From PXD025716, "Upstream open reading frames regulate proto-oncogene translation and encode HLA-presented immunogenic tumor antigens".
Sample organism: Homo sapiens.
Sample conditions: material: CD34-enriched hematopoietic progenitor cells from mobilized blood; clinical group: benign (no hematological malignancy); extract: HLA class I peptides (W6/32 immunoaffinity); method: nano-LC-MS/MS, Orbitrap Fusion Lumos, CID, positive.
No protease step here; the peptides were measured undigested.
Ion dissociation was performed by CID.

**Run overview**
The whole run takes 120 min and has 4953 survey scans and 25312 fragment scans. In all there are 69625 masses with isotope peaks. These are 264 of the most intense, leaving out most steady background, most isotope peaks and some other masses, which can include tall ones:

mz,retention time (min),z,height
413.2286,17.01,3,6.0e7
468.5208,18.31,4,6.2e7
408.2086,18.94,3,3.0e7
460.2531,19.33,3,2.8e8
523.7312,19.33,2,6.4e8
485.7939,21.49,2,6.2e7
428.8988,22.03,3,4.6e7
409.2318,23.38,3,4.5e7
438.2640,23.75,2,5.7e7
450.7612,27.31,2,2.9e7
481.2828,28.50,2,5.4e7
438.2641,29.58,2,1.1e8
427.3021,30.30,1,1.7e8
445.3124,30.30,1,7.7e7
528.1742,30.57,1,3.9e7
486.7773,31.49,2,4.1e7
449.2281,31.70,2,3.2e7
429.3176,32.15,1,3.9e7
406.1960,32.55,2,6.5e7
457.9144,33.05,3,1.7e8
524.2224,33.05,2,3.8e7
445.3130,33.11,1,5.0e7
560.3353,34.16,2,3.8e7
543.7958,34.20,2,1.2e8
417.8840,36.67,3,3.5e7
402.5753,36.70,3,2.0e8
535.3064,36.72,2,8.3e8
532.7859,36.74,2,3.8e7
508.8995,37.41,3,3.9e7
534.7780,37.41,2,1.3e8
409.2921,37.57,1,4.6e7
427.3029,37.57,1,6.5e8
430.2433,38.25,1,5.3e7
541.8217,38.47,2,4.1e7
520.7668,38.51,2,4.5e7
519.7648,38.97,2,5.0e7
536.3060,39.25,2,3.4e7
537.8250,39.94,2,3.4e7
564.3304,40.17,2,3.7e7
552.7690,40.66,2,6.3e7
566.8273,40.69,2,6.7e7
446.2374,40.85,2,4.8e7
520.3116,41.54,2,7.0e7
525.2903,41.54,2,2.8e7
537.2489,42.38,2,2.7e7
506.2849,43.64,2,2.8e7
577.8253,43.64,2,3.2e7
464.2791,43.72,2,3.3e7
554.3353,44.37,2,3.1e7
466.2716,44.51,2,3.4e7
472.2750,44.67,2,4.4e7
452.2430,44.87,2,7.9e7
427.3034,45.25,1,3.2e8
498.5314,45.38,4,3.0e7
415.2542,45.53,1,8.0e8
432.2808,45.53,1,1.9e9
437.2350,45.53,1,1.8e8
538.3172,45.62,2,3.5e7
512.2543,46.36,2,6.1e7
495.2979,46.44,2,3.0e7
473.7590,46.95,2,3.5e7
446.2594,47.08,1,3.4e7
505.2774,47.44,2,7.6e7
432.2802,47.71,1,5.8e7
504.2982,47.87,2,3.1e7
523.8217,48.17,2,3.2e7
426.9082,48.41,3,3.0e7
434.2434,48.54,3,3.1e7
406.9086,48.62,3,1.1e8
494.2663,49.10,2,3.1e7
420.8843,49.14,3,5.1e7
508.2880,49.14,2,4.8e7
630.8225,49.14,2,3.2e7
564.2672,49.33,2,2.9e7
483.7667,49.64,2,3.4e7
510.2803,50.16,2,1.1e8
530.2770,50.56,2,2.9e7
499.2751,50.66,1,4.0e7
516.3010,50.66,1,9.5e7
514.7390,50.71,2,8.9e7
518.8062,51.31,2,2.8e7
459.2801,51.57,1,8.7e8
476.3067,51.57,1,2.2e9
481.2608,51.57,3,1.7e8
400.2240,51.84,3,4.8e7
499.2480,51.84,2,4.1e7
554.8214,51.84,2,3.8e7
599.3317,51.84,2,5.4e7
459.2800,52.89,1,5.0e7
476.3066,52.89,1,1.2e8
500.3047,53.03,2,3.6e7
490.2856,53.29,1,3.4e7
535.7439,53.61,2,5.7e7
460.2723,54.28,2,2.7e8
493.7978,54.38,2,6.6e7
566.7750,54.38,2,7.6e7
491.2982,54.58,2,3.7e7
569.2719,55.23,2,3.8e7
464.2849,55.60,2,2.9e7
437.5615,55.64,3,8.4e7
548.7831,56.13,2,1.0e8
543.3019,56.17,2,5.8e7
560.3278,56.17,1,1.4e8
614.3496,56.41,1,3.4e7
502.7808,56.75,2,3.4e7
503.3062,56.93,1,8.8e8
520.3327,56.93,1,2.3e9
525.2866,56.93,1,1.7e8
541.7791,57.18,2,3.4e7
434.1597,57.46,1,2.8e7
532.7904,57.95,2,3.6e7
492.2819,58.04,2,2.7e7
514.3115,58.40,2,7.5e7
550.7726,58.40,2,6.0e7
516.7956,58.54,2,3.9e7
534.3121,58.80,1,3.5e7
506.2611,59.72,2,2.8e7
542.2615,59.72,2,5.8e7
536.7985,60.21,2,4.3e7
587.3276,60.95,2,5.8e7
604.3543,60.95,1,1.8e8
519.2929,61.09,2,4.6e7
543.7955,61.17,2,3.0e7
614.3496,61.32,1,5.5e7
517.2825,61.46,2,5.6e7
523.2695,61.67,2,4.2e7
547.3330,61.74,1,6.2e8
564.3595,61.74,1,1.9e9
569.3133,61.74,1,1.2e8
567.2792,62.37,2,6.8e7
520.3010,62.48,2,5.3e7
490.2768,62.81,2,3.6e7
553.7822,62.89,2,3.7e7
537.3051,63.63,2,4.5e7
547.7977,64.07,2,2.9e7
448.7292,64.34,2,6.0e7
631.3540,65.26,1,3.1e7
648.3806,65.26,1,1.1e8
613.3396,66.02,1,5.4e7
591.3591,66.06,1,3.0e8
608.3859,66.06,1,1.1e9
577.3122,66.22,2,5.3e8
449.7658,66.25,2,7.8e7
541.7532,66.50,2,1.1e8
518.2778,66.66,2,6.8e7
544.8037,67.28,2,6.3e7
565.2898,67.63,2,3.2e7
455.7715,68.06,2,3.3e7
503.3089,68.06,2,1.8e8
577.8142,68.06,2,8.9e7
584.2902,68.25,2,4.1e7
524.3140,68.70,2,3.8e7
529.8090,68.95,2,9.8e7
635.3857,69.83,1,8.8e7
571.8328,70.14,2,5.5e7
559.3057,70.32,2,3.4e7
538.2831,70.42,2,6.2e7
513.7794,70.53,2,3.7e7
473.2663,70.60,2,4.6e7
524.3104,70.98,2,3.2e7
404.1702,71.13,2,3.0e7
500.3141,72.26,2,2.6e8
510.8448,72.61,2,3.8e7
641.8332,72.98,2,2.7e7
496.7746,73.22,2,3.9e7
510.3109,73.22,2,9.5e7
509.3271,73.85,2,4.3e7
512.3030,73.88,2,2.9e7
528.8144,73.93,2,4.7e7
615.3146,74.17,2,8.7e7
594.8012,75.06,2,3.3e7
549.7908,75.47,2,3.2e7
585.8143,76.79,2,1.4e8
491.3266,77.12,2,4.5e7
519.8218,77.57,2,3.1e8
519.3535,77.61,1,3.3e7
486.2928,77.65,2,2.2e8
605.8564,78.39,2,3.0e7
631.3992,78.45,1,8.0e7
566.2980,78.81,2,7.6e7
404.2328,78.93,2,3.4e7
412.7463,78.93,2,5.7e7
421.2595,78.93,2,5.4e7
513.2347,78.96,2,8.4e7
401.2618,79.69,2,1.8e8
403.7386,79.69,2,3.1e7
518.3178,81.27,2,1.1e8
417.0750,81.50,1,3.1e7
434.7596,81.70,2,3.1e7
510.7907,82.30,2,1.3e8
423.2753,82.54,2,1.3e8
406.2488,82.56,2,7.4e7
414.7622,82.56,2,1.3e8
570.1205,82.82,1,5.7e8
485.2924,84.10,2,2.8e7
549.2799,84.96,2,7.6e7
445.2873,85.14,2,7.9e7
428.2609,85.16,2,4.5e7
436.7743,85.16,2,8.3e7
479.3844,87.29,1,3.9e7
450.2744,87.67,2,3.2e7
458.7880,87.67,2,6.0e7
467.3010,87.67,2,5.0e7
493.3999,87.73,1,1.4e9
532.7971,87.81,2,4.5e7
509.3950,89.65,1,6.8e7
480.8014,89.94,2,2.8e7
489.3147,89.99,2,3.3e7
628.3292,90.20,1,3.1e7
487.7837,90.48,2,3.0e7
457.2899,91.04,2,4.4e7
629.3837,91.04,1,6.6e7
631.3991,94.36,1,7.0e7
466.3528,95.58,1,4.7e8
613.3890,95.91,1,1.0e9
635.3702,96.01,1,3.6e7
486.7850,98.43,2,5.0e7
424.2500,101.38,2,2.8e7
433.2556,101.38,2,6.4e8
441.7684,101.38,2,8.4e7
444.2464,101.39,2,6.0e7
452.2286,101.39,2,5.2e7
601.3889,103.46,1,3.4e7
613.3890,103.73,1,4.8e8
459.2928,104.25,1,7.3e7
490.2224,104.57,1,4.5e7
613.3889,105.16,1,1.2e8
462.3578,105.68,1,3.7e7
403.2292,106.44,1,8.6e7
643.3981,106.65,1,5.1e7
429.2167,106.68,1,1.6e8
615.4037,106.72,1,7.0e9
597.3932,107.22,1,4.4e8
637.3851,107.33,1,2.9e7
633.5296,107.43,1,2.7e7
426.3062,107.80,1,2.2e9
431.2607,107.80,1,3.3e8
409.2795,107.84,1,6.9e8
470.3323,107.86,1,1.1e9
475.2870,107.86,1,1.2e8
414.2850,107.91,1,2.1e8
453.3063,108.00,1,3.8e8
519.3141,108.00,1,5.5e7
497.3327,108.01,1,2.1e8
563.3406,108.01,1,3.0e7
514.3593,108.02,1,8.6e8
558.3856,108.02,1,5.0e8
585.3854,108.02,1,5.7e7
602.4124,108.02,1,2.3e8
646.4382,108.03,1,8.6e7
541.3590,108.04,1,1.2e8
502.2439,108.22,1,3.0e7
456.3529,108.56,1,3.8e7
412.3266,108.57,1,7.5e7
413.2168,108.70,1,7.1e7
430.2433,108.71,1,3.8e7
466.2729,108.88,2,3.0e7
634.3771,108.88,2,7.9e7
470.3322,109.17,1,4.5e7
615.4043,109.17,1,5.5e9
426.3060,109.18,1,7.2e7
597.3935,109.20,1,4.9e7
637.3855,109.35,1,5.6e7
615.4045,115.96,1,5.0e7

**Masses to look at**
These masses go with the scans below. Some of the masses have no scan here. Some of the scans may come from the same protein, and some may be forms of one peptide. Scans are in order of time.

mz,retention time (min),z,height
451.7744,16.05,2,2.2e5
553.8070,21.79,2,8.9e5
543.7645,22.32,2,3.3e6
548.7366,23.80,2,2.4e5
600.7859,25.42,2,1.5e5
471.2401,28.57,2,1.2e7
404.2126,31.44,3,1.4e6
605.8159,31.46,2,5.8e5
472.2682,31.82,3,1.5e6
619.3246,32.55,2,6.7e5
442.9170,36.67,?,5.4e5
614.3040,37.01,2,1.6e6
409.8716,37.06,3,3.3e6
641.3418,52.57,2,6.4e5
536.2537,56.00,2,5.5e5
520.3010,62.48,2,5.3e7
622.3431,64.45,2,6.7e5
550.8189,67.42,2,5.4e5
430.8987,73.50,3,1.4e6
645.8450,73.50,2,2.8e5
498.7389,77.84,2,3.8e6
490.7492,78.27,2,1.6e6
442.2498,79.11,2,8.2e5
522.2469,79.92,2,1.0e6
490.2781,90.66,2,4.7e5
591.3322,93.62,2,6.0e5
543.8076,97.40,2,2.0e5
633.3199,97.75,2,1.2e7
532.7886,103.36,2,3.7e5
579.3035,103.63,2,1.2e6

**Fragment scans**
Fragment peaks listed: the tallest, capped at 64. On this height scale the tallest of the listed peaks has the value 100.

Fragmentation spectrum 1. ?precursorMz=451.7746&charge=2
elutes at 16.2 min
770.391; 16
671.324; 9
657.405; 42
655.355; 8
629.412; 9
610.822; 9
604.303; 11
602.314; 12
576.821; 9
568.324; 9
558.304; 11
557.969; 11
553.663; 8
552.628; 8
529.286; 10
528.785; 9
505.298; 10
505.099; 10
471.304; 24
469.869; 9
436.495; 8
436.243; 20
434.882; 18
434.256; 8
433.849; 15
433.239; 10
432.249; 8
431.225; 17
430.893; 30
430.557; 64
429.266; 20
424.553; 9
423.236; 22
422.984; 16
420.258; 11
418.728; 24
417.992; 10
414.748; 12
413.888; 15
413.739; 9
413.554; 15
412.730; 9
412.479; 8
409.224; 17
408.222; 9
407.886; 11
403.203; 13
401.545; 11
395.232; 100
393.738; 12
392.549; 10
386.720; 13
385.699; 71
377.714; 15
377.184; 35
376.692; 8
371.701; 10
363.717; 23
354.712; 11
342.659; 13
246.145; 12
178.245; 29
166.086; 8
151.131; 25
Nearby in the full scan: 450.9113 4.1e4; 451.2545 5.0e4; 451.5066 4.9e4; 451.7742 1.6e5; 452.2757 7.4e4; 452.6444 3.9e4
Identified fragments: 657.405 [b6], 471.304 [b4], 377.714 [b7-NH3++], 246.145 [y2], 629.412 [a6], 432.249 [y4]
Candidate sequences: {"SRVKSVNL": "60%", "none of these": "40%"}
Protein: Stromal membrane-associated protein 1 (SMAP1, Q8IYB5) (or a close relative), if the peptide is right

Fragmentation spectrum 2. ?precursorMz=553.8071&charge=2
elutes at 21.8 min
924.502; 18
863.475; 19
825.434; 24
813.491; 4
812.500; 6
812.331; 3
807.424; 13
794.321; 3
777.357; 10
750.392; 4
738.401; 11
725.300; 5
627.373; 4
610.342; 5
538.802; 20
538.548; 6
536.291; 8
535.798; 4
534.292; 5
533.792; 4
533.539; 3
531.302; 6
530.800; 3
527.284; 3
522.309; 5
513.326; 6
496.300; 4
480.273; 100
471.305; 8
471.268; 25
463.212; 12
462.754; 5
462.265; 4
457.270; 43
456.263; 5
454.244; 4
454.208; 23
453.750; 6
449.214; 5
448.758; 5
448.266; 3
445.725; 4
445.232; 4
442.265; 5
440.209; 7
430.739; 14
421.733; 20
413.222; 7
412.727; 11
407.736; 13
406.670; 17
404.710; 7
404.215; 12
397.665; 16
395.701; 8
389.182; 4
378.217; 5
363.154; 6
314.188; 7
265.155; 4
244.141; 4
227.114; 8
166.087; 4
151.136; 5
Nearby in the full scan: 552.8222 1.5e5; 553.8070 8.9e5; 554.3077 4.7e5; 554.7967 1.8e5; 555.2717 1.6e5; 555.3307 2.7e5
Identified fragments: 471.268 [b8++], 825.434 [b7-NH3], 421.733 [b7++], 863.475 [y7], 924.502 [b8-NH3], 412.727 [b7-H2O++], 738.401 [b6-NH3], 227.114 [b2-NH3], 413.222 [b7-NH3++], 314.188 [b5++], 513.326 [b4], 462.754 [b8-NH3++], 378.217 [b6++], 610.342 [b5-NH3], 244.141 [b2], 265.155 [y2], 462.265 [b8-H2O++], 496.300 [b4-NH3], 750.392 [y6], 166.087 [y1], 627.373 [b5]
Candidate sequences: {"SRLRNQSVF": "99%"}
Protein: Squalene synthase (FDFT1, P37268)

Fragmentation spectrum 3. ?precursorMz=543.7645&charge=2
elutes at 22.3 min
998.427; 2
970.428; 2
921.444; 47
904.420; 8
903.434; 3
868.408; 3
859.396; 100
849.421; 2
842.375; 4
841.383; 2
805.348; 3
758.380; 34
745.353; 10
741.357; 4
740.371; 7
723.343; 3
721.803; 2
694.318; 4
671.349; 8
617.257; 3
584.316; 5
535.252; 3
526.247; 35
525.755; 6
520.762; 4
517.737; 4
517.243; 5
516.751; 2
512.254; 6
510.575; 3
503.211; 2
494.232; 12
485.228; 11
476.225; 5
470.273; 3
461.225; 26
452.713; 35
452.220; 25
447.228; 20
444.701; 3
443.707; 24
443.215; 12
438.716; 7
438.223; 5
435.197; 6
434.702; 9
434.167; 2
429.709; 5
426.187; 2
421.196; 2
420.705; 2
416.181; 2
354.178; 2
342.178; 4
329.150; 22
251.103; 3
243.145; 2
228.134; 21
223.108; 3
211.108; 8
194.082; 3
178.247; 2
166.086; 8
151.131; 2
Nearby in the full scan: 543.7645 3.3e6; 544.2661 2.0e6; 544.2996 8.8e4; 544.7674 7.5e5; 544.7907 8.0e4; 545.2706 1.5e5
Identified fragments: 859.396 [y7], 921.444 [b8], 452.713 [b8-NH3++], 758.380 [b7], 461.225 [b8++], 452.220 [b8-H2O++], 329.150 [y2], 228.134 [b2], 494.232 [y8++], 485.228 [y8-H2O++], 745.353 [y6], 671.349 [b6], 166.086 [y1], 904.420 [b8-NH3], 211.108 [b2-NH3], 740.371 [b7-H2O], 584.316 [b5], 741.357 [b7-NH3], 342.178 [b3], 842.375 [y7-NH3], 470.273 [b4], 617.257 [y5], 251.103 [int SY], 223.108 [int SY-CO], 535.252 [precursor-NH3++], 903.434 [b8-H2O], 421.196 [y7-H2O++], 970.428 [y8-NH3], 841.383 [y7-H2O], 243.145 [int NK], 416.181 [y3], 503.211 [y4]
Candidate sequences: {"VQNKNSSYF": "99%"}
Protein: Tubulin beta chain (TUBB, P07437) (or a close relative)

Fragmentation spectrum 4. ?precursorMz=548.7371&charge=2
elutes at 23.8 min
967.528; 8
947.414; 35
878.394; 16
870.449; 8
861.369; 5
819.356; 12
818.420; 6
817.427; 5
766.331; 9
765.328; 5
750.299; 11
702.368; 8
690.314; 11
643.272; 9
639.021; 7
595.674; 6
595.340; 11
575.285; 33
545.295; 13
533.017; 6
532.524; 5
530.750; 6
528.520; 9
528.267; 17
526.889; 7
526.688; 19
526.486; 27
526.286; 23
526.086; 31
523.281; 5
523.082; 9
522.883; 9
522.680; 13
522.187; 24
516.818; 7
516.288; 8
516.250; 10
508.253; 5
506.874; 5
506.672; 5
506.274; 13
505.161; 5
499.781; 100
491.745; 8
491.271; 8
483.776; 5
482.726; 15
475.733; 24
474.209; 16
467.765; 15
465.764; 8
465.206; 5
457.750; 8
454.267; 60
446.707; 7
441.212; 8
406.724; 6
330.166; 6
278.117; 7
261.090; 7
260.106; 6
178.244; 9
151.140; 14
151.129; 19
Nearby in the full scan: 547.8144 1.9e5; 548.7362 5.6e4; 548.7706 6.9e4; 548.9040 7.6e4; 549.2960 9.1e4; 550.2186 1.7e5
Identified fragments: 947.414 [b8], 575.285 [b5], 522.187 [y4], 474.209 [b8++], 878.394 [y7], 819.356 [b7], 750.299 [y6], 690.314 [b6], 261.090 [y2-NH3], 278.117 [y2], 260.106 [y2-H2O], 861.369 [y7-NH3], 465.206 [b8-H2O++], 505.161 [y4-NH3]
Candidate sequences: {"SMKEVDEQM": "99%"}
Protein: Tubulin beta chain (TUBB, P07437) (or a close relative)

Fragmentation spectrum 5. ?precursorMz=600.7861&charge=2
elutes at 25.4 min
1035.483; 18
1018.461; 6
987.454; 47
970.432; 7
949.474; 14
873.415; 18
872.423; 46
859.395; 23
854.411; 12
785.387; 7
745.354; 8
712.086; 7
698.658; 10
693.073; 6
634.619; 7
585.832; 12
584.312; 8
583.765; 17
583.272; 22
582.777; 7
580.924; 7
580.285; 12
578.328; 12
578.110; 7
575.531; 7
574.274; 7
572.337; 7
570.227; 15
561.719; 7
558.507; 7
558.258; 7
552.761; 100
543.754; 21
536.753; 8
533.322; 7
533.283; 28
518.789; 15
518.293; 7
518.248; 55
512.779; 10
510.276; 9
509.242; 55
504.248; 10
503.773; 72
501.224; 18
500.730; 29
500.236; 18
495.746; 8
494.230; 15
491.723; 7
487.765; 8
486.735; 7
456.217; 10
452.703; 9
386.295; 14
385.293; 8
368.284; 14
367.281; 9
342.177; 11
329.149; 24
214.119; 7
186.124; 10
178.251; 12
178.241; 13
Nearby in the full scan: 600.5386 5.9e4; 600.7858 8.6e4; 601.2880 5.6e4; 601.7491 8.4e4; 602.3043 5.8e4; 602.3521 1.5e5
Compared with scan 3, this peptide measures about 114.04 Da heavier. The peaks in common include that scan's y2, y6, y7 and y8++. Shifted by that mass: scan 3's b2 to 342.177 (b3 here), b3 to 456.217 (b4 here), b4 to 584.312 (b5 here), b6 to 785.387 (b7 here), b7 to 872.423 (b8 here).
Identified fragments: 518.248 [b9++], 509.242 [b9-H2O++], 987.454 [y8], 872.423 [b8], 329.149 [y2], 859.395 [y7], 1035.483 [b9], 494.230 [y8++], 854.411 [b8-H2O], 342.177 [b3], 186.124 [a2], 456.217 [b4], 745.354 [y6], 584.312 [b5], 785.387 [b7], 214.119 [b2], 970.432 [y8-NH3], 1018.461 [b9-NH3]
Candidate sequences: {"NVQNKNSSYF": "99%"}
Protein: Tubulin beta chain (TUBB, P07437) (or a close relative)

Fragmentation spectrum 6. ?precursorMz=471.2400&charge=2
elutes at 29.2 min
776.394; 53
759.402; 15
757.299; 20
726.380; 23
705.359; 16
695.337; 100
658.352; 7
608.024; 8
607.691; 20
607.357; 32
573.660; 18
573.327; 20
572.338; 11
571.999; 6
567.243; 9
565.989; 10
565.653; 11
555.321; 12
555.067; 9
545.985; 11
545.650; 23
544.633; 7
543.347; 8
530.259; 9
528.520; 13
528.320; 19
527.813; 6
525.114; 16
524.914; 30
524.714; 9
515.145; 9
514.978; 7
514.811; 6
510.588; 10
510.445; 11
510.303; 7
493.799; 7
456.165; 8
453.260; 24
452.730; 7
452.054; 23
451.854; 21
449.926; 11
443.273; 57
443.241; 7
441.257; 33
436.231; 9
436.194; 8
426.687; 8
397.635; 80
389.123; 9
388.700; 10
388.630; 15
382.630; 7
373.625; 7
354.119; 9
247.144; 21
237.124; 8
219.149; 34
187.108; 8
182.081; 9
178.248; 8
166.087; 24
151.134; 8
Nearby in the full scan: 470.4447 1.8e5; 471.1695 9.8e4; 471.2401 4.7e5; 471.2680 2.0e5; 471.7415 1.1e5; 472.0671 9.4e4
Identified fragments: 695.337 [y7], 776.394 [b8], 219.149 [a2], 166.087 [y1], 247.144 [b2], 705.359 [b7], 388.700 [b8++], 567.243 [y6], 237.124 [y2]
Candidate sequences: {"FVKSGGEAF": "98%"}
Protein: Sorting nexin-18 (SNX18, Q96RF0)

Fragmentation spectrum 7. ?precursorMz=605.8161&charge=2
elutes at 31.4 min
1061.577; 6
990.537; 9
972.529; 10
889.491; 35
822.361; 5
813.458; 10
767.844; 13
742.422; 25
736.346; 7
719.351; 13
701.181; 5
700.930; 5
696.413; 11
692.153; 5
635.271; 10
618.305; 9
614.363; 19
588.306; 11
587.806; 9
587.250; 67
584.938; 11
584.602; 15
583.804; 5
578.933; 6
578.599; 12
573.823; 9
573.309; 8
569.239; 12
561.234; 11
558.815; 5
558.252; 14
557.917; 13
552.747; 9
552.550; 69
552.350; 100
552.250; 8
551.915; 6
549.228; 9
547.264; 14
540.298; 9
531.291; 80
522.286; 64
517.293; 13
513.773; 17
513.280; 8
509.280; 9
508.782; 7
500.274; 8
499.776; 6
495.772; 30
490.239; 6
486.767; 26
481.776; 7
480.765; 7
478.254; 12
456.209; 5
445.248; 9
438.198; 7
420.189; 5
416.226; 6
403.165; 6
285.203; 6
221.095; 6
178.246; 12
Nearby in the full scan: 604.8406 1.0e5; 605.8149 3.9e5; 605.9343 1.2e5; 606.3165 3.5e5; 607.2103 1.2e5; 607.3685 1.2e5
Identified fragments: 531.291 [b9++], 522.286 [b9-H2O++], 889.491 [b7], 495.772 [b8++], 486.767 [b8-H2O++], 742.422 [b6], 614.363 [b5], 972.529 [b8-H2O], 990.537 [b8], 445.248 [b7++], 285.203 [b2], 1061.577 [b9], 221.095 [y2]
Candidate sequences: {"KRISEQFTAM": "99%"}
Protein: Tubulin beta chain (TUBB, P07437) (or a close relative)

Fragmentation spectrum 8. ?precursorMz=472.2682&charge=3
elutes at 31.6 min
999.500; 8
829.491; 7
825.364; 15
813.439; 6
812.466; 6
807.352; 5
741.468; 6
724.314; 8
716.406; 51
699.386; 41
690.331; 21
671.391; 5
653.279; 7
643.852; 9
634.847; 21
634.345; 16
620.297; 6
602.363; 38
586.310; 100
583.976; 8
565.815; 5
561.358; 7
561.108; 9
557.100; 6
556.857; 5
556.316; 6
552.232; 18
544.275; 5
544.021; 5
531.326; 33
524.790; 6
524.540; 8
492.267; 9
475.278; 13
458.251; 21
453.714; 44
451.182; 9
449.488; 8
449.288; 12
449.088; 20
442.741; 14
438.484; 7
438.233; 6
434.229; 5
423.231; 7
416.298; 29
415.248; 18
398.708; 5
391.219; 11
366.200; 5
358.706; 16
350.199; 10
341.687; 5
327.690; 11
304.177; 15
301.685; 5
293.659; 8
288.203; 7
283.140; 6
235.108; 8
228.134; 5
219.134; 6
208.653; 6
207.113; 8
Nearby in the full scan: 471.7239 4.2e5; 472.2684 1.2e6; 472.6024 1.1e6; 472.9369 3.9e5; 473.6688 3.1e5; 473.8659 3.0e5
Identified fragments: 586.310 [b5], 716.406 [y6], 602.363 [y5], 531.326 [y4], 416.298 [y3], 458.251 [b4], 634.847 [b11++], 415.248 [y7++], 358.706 [y6++], 304.177 [b2], 442.741 [b8++], 350.199 [b6++], 293.659 [b5++], 999.500 [b9], 829.491 [y7], 812.466 [y7-NH3], 556.316 [y10++], 283.140 [int PGQ], 208.653 [y3++], 813.439 [b7], 398.708 [b7-NH3++], 301.685 [y5++], 434.229 [b8-NH3++], 341.687 [b6-NH3++], 228.134 [int LN]
Candidate sequences: {"RFPGQLNADLRK": "99%"}
Protein: Tubulin beta chain (TUBB, P07437) (or a close relative)
Another precursor seems to contribute: AYDTTTATV/2 at m/z 471.72, with 219.134 [y2], 235.108 [b2], 391.219 [y4], 451.182 [b4], 492.267 [y5], 552.232 [b5], 653.279 [b6], 724.314 [b7], 825.364 [b8]

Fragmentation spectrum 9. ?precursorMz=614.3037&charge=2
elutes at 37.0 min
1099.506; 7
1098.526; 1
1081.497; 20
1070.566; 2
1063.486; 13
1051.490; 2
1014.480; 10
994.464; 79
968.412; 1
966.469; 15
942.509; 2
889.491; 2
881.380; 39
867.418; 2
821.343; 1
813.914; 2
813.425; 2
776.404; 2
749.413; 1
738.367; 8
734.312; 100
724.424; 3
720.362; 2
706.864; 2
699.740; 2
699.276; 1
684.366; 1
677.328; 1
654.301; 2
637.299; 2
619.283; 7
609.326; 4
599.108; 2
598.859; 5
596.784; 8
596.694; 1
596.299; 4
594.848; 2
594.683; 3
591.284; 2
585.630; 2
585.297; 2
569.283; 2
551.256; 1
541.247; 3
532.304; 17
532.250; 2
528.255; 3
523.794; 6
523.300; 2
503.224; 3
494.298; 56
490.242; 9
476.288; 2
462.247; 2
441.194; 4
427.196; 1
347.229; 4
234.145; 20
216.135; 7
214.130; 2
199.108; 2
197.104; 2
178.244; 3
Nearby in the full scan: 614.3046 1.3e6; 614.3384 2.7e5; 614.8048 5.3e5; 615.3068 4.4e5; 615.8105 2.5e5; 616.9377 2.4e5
Identified fragments: 734.312 [b6], 994.464 [b8], 494.298 [y4], 881.380 [b7], 1081.497 [b9], 234.145 [y2], 966.469 [a8], 1063.486 [b9-H2O], 1014.480 [y8], 490.242 [b4], 738.367 [y6], 216.135 [y2-H2O], 619.283 [b5], 347.229 [y3], 609.326 [y5], 441.194 [b7++], 541.247 [b9++], 532.250 [b9-H2O++], 720.362 [y6-H2O], 867.418 [y7], 214.130 [b2], 476.288 [y4-H2O], 197.104 [b2-NH3], 462.247 [a4]
Candidate sequences: {"GRFEEDFISK": "99%"}
Protein: Sorting nexin-18 (SNX18, Q96RF0)

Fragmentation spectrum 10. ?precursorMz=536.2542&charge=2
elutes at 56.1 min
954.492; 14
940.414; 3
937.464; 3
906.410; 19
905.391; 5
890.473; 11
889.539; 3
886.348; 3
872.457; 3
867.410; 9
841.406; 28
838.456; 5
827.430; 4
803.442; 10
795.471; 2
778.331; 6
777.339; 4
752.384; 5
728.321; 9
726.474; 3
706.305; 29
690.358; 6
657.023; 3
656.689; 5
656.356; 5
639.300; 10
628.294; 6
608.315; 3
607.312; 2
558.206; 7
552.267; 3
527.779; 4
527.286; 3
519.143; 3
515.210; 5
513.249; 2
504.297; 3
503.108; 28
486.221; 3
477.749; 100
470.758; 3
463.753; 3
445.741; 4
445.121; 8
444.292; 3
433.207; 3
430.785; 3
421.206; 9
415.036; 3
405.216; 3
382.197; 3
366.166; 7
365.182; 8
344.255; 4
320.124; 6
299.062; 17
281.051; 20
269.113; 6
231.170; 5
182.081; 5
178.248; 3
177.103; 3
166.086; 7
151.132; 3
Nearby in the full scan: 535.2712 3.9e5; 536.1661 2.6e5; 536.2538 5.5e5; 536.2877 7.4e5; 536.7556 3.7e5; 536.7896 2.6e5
Identified fragments: 639.300 [y5], 867.410 [y7], 166.086 [y1], 320.124 [b3], 778.331 [b7], 752.384 [y6], 433.207 [b4], 177.103 [a2], 405.216 [y3-H2O], 552.267 [y4]
Candidate sequences: {"GFDLSEEKF": "90%"}
Protein: Ubiquitin carboxyl-terminal hydrolase 5 (USP5, P45974)
Another precursor seems to contribute: IQDENQLLV/2 at m/z 536.29, with 231.170 [y2], 344.255 [y3], 486.221 [b4], 728.321 [b6], 841.406 [b7], 954.492 [b8]

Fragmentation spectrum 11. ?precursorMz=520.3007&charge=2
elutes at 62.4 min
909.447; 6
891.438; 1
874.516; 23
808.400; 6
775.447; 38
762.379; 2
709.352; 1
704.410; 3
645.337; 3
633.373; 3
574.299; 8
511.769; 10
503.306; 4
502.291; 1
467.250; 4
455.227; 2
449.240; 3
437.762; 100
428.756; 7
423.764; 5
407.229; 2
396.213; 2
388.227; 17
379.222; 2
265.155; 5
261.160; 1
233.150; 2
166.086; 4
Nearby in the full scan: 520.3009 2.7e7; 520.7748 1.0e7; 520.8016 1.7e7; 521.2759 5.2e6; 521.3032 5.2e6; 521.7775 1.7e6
Identified fragments: 437.762 [b8++], 775.447 [b7], 874.516 [b8], 388.227 [b7++], 428.756 [b8-H2O++], 265.155 [y2], 166.086 [y1], 704.410 [b6], 633.373 [b5], 379.222 [b7-H2O++], 407.229 [y4]
Candidate sequences: {"RYLTVAAVF": "99%"}
Protein: Tubulin beta chain (TUBB, P07437) (or a close relative)
Another precursor seems to contribute: IFAGGQAYTI/2 at m/z 520.78, with 233.150 [y2], 261.160 [b2], 396.213 [y3], 467.250 [y4], 574.299 [b6], 645.337 [b7], 709.352 [y7], 808.400 [b8], 909.447 [b9]

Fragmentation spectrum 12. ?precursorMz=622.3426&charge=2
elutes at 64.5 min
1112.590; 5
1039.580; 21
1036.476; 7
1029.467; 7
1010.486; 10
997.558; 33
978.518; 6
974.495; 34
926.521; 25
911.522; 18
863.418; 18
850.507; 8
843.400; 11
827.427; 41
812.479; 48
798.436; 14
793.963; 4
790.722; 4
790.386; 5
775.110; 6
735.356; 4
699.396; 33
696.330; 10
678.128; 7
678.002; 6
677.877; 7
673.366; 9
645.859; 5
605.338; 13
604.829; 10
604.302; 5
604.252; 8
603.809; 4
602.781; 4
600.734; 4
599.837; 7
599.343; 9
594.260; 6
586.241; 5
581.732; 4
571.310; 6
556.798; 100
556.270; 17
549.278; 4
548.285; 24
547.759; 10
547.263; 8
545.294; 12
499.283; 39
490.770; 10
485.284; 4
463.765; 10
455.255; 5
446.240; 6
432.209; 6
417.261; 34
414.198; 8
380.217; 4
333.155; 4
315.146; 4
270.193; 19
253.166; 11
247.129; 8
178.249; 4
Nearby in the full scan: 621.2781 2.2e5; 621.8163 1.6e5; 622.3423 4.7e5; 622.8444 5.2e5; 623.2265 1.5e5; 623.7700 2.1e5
Identified fragments: 556.798 [b10++], 812.479 [b7], 827.427 [y8], 499.283 [b9++], 417.261 [b3], 974.495 [y9], 699.396 [b6], 997.558 [b9], 926.521 [b8], 548.285 [b10-NH3++], 270.193 [b2], 545.294 [y5], 253.166 [b2-NH3], 463.765 [b8++], 490.770 [b9-NH3++], 247.129 [y2], 414.198 [y4-H2O], 432.209 [y4], 1112.590 [b10], 455.255 [b8-NH3++]
Candidate sequences: {"LRFPGQLNADL": "99%"}
Protein: Tubulin beta chain (TUBB, P07437) (or a close relative)
Another precursor seems to contribute: TYQRWQFTL/2 at m/z 621.82, with 380.217 [y3], 549.278 [b4], 735.356 [b5], 863.418 [b6], 978.518 [y7], 1010.486 [b7]

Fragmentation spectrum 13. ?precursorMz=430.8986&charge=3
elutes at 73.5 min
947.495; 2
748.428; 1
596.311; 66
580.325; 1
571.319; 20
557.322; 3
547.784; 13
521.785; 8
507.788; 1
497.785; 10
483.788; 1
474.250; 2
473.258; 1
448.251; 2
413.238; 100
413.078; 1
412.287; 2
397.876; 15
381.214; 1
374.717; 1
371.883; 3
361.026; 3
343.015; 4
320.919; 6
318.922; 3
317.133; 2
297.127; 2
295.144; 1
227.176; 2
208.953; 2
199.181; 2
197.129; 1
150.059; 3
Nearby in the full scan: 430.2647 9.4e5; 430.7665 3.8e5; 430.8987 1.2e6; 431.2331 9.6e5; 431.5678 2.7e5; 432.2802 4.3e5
Identified fragments: 596.311 [y9++], 571.319 [b9++], 397.876 [y9+++], 547.784 [y8++], 497.785 [b8++], 150.059 [y1], 474.250 [y7++], 297.127 [y2], 947.495 [y7], 748.428 [int PFPRLH], 197.129 [b2], 580.325 [b5-NH3], 295.144 [int FF]
Candidate sequences: {"VPFPRLHFFM": "99%"}
Protein: Tubulin beta chain (TUBB, P07437) (or a close relative)

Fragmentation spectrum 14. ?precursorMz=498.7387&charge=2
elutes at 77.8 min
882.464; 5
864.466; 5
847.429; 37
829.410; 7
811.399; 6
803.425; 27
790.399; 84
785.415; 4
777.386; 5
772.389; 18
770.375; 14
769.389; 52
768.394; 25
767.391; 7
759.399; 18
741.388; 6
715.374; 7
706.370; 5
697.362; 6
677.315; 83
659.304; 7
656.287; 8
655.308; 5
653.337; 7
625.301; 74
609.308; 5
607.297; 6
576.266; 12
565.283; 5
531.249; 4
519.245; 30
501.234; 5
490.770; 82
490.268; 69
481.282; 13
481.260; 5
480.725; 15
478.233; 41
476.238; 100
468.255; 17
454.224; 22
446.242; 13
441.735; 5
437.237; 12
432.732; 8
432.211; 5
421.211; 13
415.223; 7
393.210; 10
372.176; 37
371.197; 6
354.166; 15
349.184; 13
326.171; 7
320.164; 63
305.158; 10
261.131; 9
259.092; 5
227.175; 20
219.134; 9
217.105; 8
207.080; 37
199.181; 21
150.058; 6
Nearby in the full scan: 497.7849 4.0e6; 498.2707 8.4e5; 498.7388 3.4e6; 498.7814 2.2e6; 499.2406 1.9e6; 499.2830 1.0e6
Identified fragments: 790.399 [b7], 677.315 [b6], 625.301 [y6], 320.164 [y3], 478.233 [y5], 372.176 [b3], 207.080 [y2], 519.245 [b4], 772.389 [b7-H2O], 354.166 [b3-H2O], 421.211 [y4], 576.266 [b5], 659.304 [b6-H2O], 829.410 [b8-H2O], 150.058 [y1], 501.234 [b4-H2O], 259.092 [b2]
Candidate sequences: {"EEIFGTIGM": "99%"}
Protein: Protein arginine N-methyltransferase 1 (PRMT1, Q99873)

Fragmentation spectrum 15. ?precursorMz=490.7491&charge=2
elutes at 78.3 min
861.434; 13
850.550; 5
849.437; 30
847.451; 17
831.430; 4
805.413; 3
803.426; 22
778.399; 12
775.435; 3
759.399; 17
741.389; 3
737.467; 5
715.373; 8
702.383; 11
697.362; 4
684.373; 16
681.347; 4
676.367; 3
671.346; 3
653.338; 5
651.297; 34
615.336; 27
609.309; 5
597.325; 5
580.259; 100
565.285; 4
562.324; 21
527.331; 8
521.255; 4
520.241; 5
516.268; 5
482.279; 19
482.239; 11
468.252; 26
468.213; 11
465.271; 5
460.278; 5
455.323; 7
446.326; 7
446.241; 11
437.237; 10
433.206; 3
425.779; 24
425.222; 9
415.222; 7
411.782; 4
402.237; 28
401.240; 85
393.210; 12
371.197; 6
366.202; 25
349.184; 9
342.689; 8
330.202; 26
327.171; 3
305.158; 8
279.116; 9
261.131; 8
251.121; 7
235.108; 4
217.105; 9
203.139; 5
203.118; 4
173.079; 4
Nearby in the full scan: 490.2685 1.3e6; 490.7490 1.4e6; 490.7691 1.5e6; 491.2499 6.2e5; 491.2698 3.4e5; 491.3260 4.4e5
Identified fragments: 580.259 [b5], 401.240 [y4], 651.297 [b6], 330.202 [y3], 684.373 [y7-H2O], 861.434 [b8], 702.383 [y7], 482.239 [precursor-NH3++], 279.116 [b2], 251.121 [a2]
Candidate sequences: {"FMPGFAPLT": "95%"}
Protein: Tubulin beta chain (TUBB, P07437) (or a close relative)

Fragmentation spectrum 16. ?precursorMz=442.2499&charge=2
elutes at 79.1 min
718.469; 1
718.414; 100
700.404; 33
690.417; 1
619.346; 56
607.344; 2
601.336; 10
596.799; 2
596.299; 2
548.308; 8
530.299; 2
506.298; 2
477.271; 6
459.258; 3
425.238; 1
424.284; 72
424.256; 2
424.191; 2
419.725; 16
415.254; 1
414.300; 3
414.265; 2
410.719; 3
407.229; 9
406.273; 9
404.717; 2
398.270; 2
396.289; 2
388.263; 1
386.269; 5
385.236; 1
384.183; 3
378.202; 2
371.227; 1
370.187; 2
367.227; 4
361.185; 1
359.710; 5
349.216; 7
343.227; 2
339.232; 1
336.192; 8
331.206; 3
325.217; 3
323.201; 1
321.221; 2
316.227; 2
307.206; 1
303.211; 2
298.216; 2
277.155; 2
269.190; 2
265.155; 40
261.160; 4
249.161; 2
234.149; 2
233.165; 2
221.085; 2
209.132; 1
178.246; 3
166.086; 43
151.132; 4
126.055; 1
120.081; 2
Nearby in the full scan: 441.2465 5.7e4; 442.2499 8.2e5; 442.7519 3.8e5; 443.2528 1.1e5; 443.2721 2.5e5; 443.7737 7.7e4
Relative to scan 11, this peptide measures about 156.10 Da lighter. The peaks in common include that scan's y1, y2 and y4. Moved by the same mass: that scan's b5 to 477.271 (b4 here), b6 to 548.308 (b5 here), b7 to 619.346 (b6 here), b8 to 718.414 (b7 here).
Identified fragments: 718.414 [b7], 619.346 [b6], 166.086 [y1], 265.155 [y2], 700.404 [b7-H2O], 601.336 [b6-H2O], 407.229 [y4], 548.308 [b5], 336.192 [y3], 477.271 [b4], 459.258 [b4-H2O], 530.299 [b5-H2O], 506.298 [y5], 277.155 [b2], 607.344 [y6], 378.202 [b3], 120.081 [imm. F], 249.161 [a2], 690.417 [a7]
Candidate sequences: {"YLTVAAVF": "99%"}
Protein: Tubulin beta chain (TUBB, P07437) (or a close relative)

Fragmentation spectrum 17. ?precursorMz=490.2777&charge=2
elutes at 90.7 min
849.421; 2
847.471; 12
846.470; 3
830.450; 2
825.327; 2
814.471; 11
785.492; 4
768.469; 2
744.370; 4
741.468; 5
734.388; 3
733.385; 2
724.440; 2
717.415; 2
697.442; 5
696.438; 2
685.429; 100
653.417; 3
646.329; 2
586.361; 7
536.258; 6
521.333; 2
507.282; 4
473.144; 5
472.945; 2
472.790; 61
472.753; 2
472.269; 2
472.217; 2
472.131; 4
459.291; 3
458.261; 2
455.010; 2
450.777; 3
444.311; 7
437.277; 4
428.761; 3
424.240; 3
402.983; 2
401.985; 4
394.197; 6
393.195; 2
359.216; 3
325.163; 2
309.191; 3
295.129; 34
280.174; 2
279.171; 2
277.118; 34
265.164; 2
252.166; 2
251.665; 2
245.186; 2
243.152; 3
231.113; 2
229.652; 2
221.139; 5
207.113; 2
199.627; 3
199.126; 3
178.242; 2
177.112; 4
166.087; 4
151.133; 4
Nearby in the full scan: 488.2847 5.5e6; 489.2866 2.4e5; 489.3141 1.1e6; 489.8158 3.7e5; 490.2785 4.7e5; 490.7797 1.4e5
Identified fragments: 685.429 [b6], 277.118 [y2-H2O], 295.129 [y2], 814.471 [b7], 586.361 [b5], 394.197 [y3], 166.087 [y1], 507.282 [y4], 717.415 [y6]
Candidate sequences: {"VYPILVEF": "99%"}
Protein: Hypoxia up-regulated protein 1 (HYOU1, Q9Y4L1)

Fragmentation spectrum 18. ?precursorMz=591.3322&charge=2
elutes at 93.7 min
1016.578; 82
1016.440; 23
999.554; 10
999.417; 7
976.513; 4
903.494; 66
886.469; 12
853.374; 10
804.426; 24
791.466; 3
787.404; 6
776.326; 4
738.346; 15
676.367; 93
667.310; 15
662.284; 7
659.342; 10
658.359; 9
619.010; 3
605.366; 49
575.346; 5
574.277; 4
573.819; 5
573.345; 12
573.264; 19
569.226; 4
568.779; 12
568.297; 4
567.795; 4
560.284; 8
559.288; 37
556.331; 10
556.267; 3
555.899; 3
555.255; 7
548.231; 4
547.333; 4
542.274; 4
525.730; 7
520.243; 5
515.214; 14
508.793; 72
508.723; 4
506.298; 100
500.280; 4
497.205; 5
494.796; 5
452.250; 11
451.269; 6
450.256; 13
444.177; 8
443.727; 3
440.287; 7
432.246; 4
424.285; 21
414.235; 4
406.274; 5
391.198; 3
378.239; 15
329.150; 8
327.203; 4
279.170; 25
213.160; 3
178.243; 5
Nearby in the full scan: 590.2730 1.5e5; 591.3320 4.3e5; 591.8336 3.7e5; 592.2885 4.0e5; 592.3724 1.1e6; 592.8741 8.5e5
Identified fragments: 506.298 [y4], 676.367 [b6], 1016.578 [b9], 903.494 [b8], 605.366 [y5], 559.288 [b5-H2O], 279.170 [y2], 804.426 [b7], 378.239 [y3], 886.469 [b8-NH3], 659.342 [b6-NH3], 999.554 [b9-NH3], 658.359 [b6-H2O], 440.287 [int VQVL], 787.404 [b7-NH3], 327.203 [int VVQ], 414.235 [int LNSV], 791.466 [y7], 213.160 [int VL], 391.198 [b3]
Candidate sequences: {"YLNSVVQVLF": "99%"}
Protein: Ubiquitin carboxyl-terminal hydrolase 5 (USP5, P45974)

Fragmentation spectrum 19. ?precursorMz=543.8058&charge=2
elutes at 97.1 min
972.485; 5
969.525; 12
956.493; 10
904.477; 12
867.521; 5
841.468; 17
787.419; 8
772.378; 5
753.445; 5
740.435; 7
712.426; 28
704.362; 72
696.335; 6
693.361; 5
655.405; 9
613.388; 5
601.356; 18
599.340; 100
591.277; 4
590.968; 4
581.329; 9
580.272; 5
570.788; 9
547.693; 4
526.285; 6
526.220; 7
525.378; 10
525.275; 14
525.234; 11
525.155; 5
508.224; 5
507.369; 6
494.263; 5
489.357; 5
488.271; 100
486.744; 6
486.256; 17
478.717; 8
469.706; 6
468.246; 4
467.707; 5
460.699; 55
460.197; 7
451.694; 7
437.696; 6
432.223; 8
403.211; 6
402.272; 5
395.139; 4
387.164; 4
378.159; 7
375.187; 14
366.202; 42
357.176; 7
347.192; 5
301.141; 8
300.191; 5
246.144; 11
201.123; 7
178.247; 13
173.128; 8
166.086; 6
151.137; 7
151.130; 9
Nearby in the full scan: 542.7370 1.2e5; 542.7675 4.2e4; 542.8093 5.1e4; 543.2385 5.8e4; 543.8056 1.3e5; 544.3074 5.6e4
Identified fragments: 488.271 [y4], 599.340 [b6], 712.426 [b7], 601.356 [y5], 841.468 [b8], 486.256 [b5], 375.187 [y3], 969.525 [b9], 246.144 [y2], 581.329 [b6-H2O], 173.128 [a2], 787.419 [y7], 357.176 [y3-H2O], 201.123 [b2], 300.191 [b3], 468.246 [b5-H2O]
Candidate sequences: {"SLVDALLEQV": "99%"}
Protein: TNFAIP3-interacting protein 2 (TNIP2, Q8NFZ5)

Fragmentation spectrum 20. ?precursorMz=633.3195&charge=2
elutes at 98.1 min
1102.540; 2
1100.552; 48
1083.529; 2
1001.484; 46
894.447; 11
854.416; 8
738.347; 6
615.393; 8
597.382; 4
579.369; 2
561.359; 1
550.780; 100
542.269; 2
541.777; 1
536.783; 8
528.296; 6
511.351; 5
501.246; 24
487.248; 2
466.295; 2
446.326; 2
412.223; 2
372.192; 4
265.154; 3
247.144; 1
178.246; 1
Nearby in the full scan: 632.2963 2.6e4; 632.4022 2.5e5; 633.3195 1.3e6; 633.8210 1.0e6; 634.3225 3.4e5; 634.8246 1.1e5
Identified fragments: 550.780 [b9++], 1100.552 [b9], 1001.484 [b8], 501.246 [b8++], 894.447 [y7], 854.416 [b7], 738.347 [y6], 528.296 [b4], 372.192 [b3], 265.154 [y2], 412.223 [y3], 542.269 [b9-NH3++], 1083.529 [b9-NH3], 247.144 [y2-H2O], 541.777 [b9-H2O++]
Candidate sequences: {"(-17.03)-QIFRPDNFVF": "99%"}
Protein: Tubulin beta chain (TUBB, P07437) (or a close relative)

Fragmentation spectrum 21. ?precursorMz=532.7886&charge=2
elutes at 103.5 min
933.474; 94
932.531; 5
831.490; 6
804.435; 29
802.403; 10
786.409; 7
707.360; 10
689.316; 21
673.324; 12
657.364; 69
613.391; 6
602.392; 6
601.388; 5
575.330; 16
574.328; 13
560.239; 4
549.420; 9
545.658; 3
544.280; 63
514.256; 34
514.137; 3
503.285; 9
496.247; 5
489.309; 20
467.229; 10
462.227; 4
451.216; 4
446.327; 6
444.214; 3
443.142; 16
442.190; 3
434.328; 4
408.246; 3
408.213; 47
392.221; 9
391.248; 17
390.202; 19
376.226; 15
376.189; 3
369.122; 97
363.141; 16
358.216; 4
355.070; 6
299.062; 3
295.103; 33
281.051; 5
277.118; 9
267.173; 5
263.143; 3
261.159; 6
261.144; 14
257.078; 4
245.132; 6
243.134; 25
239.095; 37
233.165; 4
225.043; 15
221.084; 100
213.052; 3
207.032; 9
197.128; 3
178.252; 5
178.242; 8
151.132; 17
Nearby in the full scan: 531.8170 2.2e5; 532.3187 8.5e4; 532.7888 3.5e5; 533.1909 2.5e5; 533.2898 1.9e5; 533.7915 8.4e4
Identified fragments: 933.474 [b8], 657.364 [b6], 544.280 [b5], 408.213 [y3], 804.435 [b7], 243.134 [y2-H2O], 390.202 [y3-H2O], 261.144 [y2], 707.360 [y6], 503.285 [y4-H2O], 245.132 [b2], 358.216 [b3]
Candidate sequences: {"MLIGEIFEL": "99%"}
Protein: Sorting nexin-25 (SNX25, Q9H3E2) (or a close relative)

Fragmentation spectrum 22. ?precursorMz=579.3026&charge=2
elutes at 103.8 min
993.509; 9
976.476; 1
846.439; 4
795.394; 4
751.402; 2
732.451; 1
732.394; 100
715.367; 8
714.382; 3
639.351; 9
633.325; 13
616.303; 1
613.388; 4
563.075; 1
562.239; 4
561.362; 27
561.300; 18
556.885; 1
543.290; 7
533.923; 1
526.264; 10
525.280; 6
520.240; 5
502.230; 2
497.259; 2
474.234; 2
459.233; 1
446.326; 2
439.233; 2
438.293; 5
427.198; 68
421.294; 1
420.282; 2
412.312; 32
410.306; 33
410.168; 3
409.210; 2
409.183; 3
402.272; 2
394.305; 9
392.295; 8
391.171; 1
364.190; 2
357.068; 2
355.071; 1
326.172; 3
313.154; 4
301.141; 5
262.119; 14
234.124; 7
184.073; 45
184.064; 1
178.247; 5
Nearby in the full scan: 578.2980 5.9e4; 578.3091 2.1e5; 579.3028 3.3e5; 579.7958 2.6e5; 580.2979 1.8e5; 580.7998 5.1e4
Identified fragments: nothing assigned
Candidate sequences: none found
Some peaks fit a peptide that may have been co-isolated: EYNILVNFF/2 at m/z 579.80, with 313.154 [y2], 427.198 [y3], 520.240 [b4], 526.264 [y4], 633.325 [b5], 639.351 [y5], 732.394 [b6], 846.439 [b7], 993.509 [b8]

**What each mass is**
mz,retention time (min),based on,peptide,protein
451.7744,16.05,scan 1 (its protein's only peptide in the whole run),SRVKSVNL (uncertain),"SMAP1 (or a close relative), if the peptide is right (rests on one peptide)"
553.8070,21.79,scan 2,SRLRNQSVF,FDFT1
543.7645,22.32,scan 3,VQNKNSSYF,TUBB (or a close relative)
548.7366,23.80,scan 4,SMKEVDEQM,TUBB (or a close relative)
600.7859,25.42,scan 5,NVQNKNSSYF,TUBB (or a close relative)
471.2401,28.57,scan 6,FVKSGGEAF,SNX18
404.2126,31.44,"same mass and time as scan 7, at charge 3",KRISEQFTAM,TUBB (or a close relative)
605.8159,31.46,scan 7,KRISEQFTAM,TUBB (or a close relative)
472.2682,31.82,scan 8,RFPGQLNADLRK,TUBB (or a close relative)
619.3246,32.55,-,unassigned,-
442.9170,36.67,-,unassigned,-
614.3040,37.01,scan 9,GRFEEDFISK,SNX18
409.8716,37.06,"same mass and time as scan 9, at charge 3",GRFEEDFISK,SNX18
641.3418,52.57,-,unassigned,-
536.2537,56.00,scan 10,GFDLSEEKF,USP5
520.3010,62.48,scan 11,RYLTVAAVF,TUBB (or a close relative)
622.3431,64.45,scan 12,LRFPGQLNADL,TUBB (or a close relative)
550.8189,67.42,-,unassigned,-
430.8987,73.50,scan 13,VPFPRLHFFM,TUBB (or a close relative)
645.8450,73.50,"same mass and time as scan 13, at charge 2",VPFPRLHFFM,TUBB (or a close relative)
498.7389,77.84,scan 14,EEIFGTIGM,PRMT1
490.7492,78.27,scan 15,FMPGFAPLT,TUBB (or a close relative)
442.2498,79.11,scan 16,YLTVAAVF,TUBB (or a close relative)
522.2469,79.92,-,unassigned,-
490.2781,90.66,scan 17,VYPILVEF,HYOU1
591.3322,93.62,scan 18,YLNSVVQVLF,USP5
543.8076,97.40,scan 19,SLVDALLEQV,TNIP2
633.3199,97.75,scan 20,(-17.03)-QIFRPDNFVF,TUBB (or a close relative)
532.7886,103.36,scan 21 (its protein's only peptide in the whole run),MLIGEIFEL,SNX25 (or a close relative) (rests on one peptide)
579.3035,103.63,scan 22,unassigned,-

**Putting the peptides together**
- Scans 3, 4, 5, 7, 8, 11, 12, 13, 15, 16 and 20: 11 peptides of Tubulin beta chain (TUBB, P07437). These scans cover residues 83-92, 240-252, 258-274, 309-317, 322-330, 332-341 and 379-388 of its 444 residues. Each could also come from a close relative.
- Scans 6 and 9: 2 peptides of Sorting nexin-18 (SNX18, Q96RF0). These scans cover residues 235-243 and 342-351 of its 628 residues.
- Scans 10 and 18: 2 peptides of Ubiquitin carboxyl-terminal hydrolase 5 (USP5, P45974). These scans cover residues 106-114 and 336-345 of its 858 residues.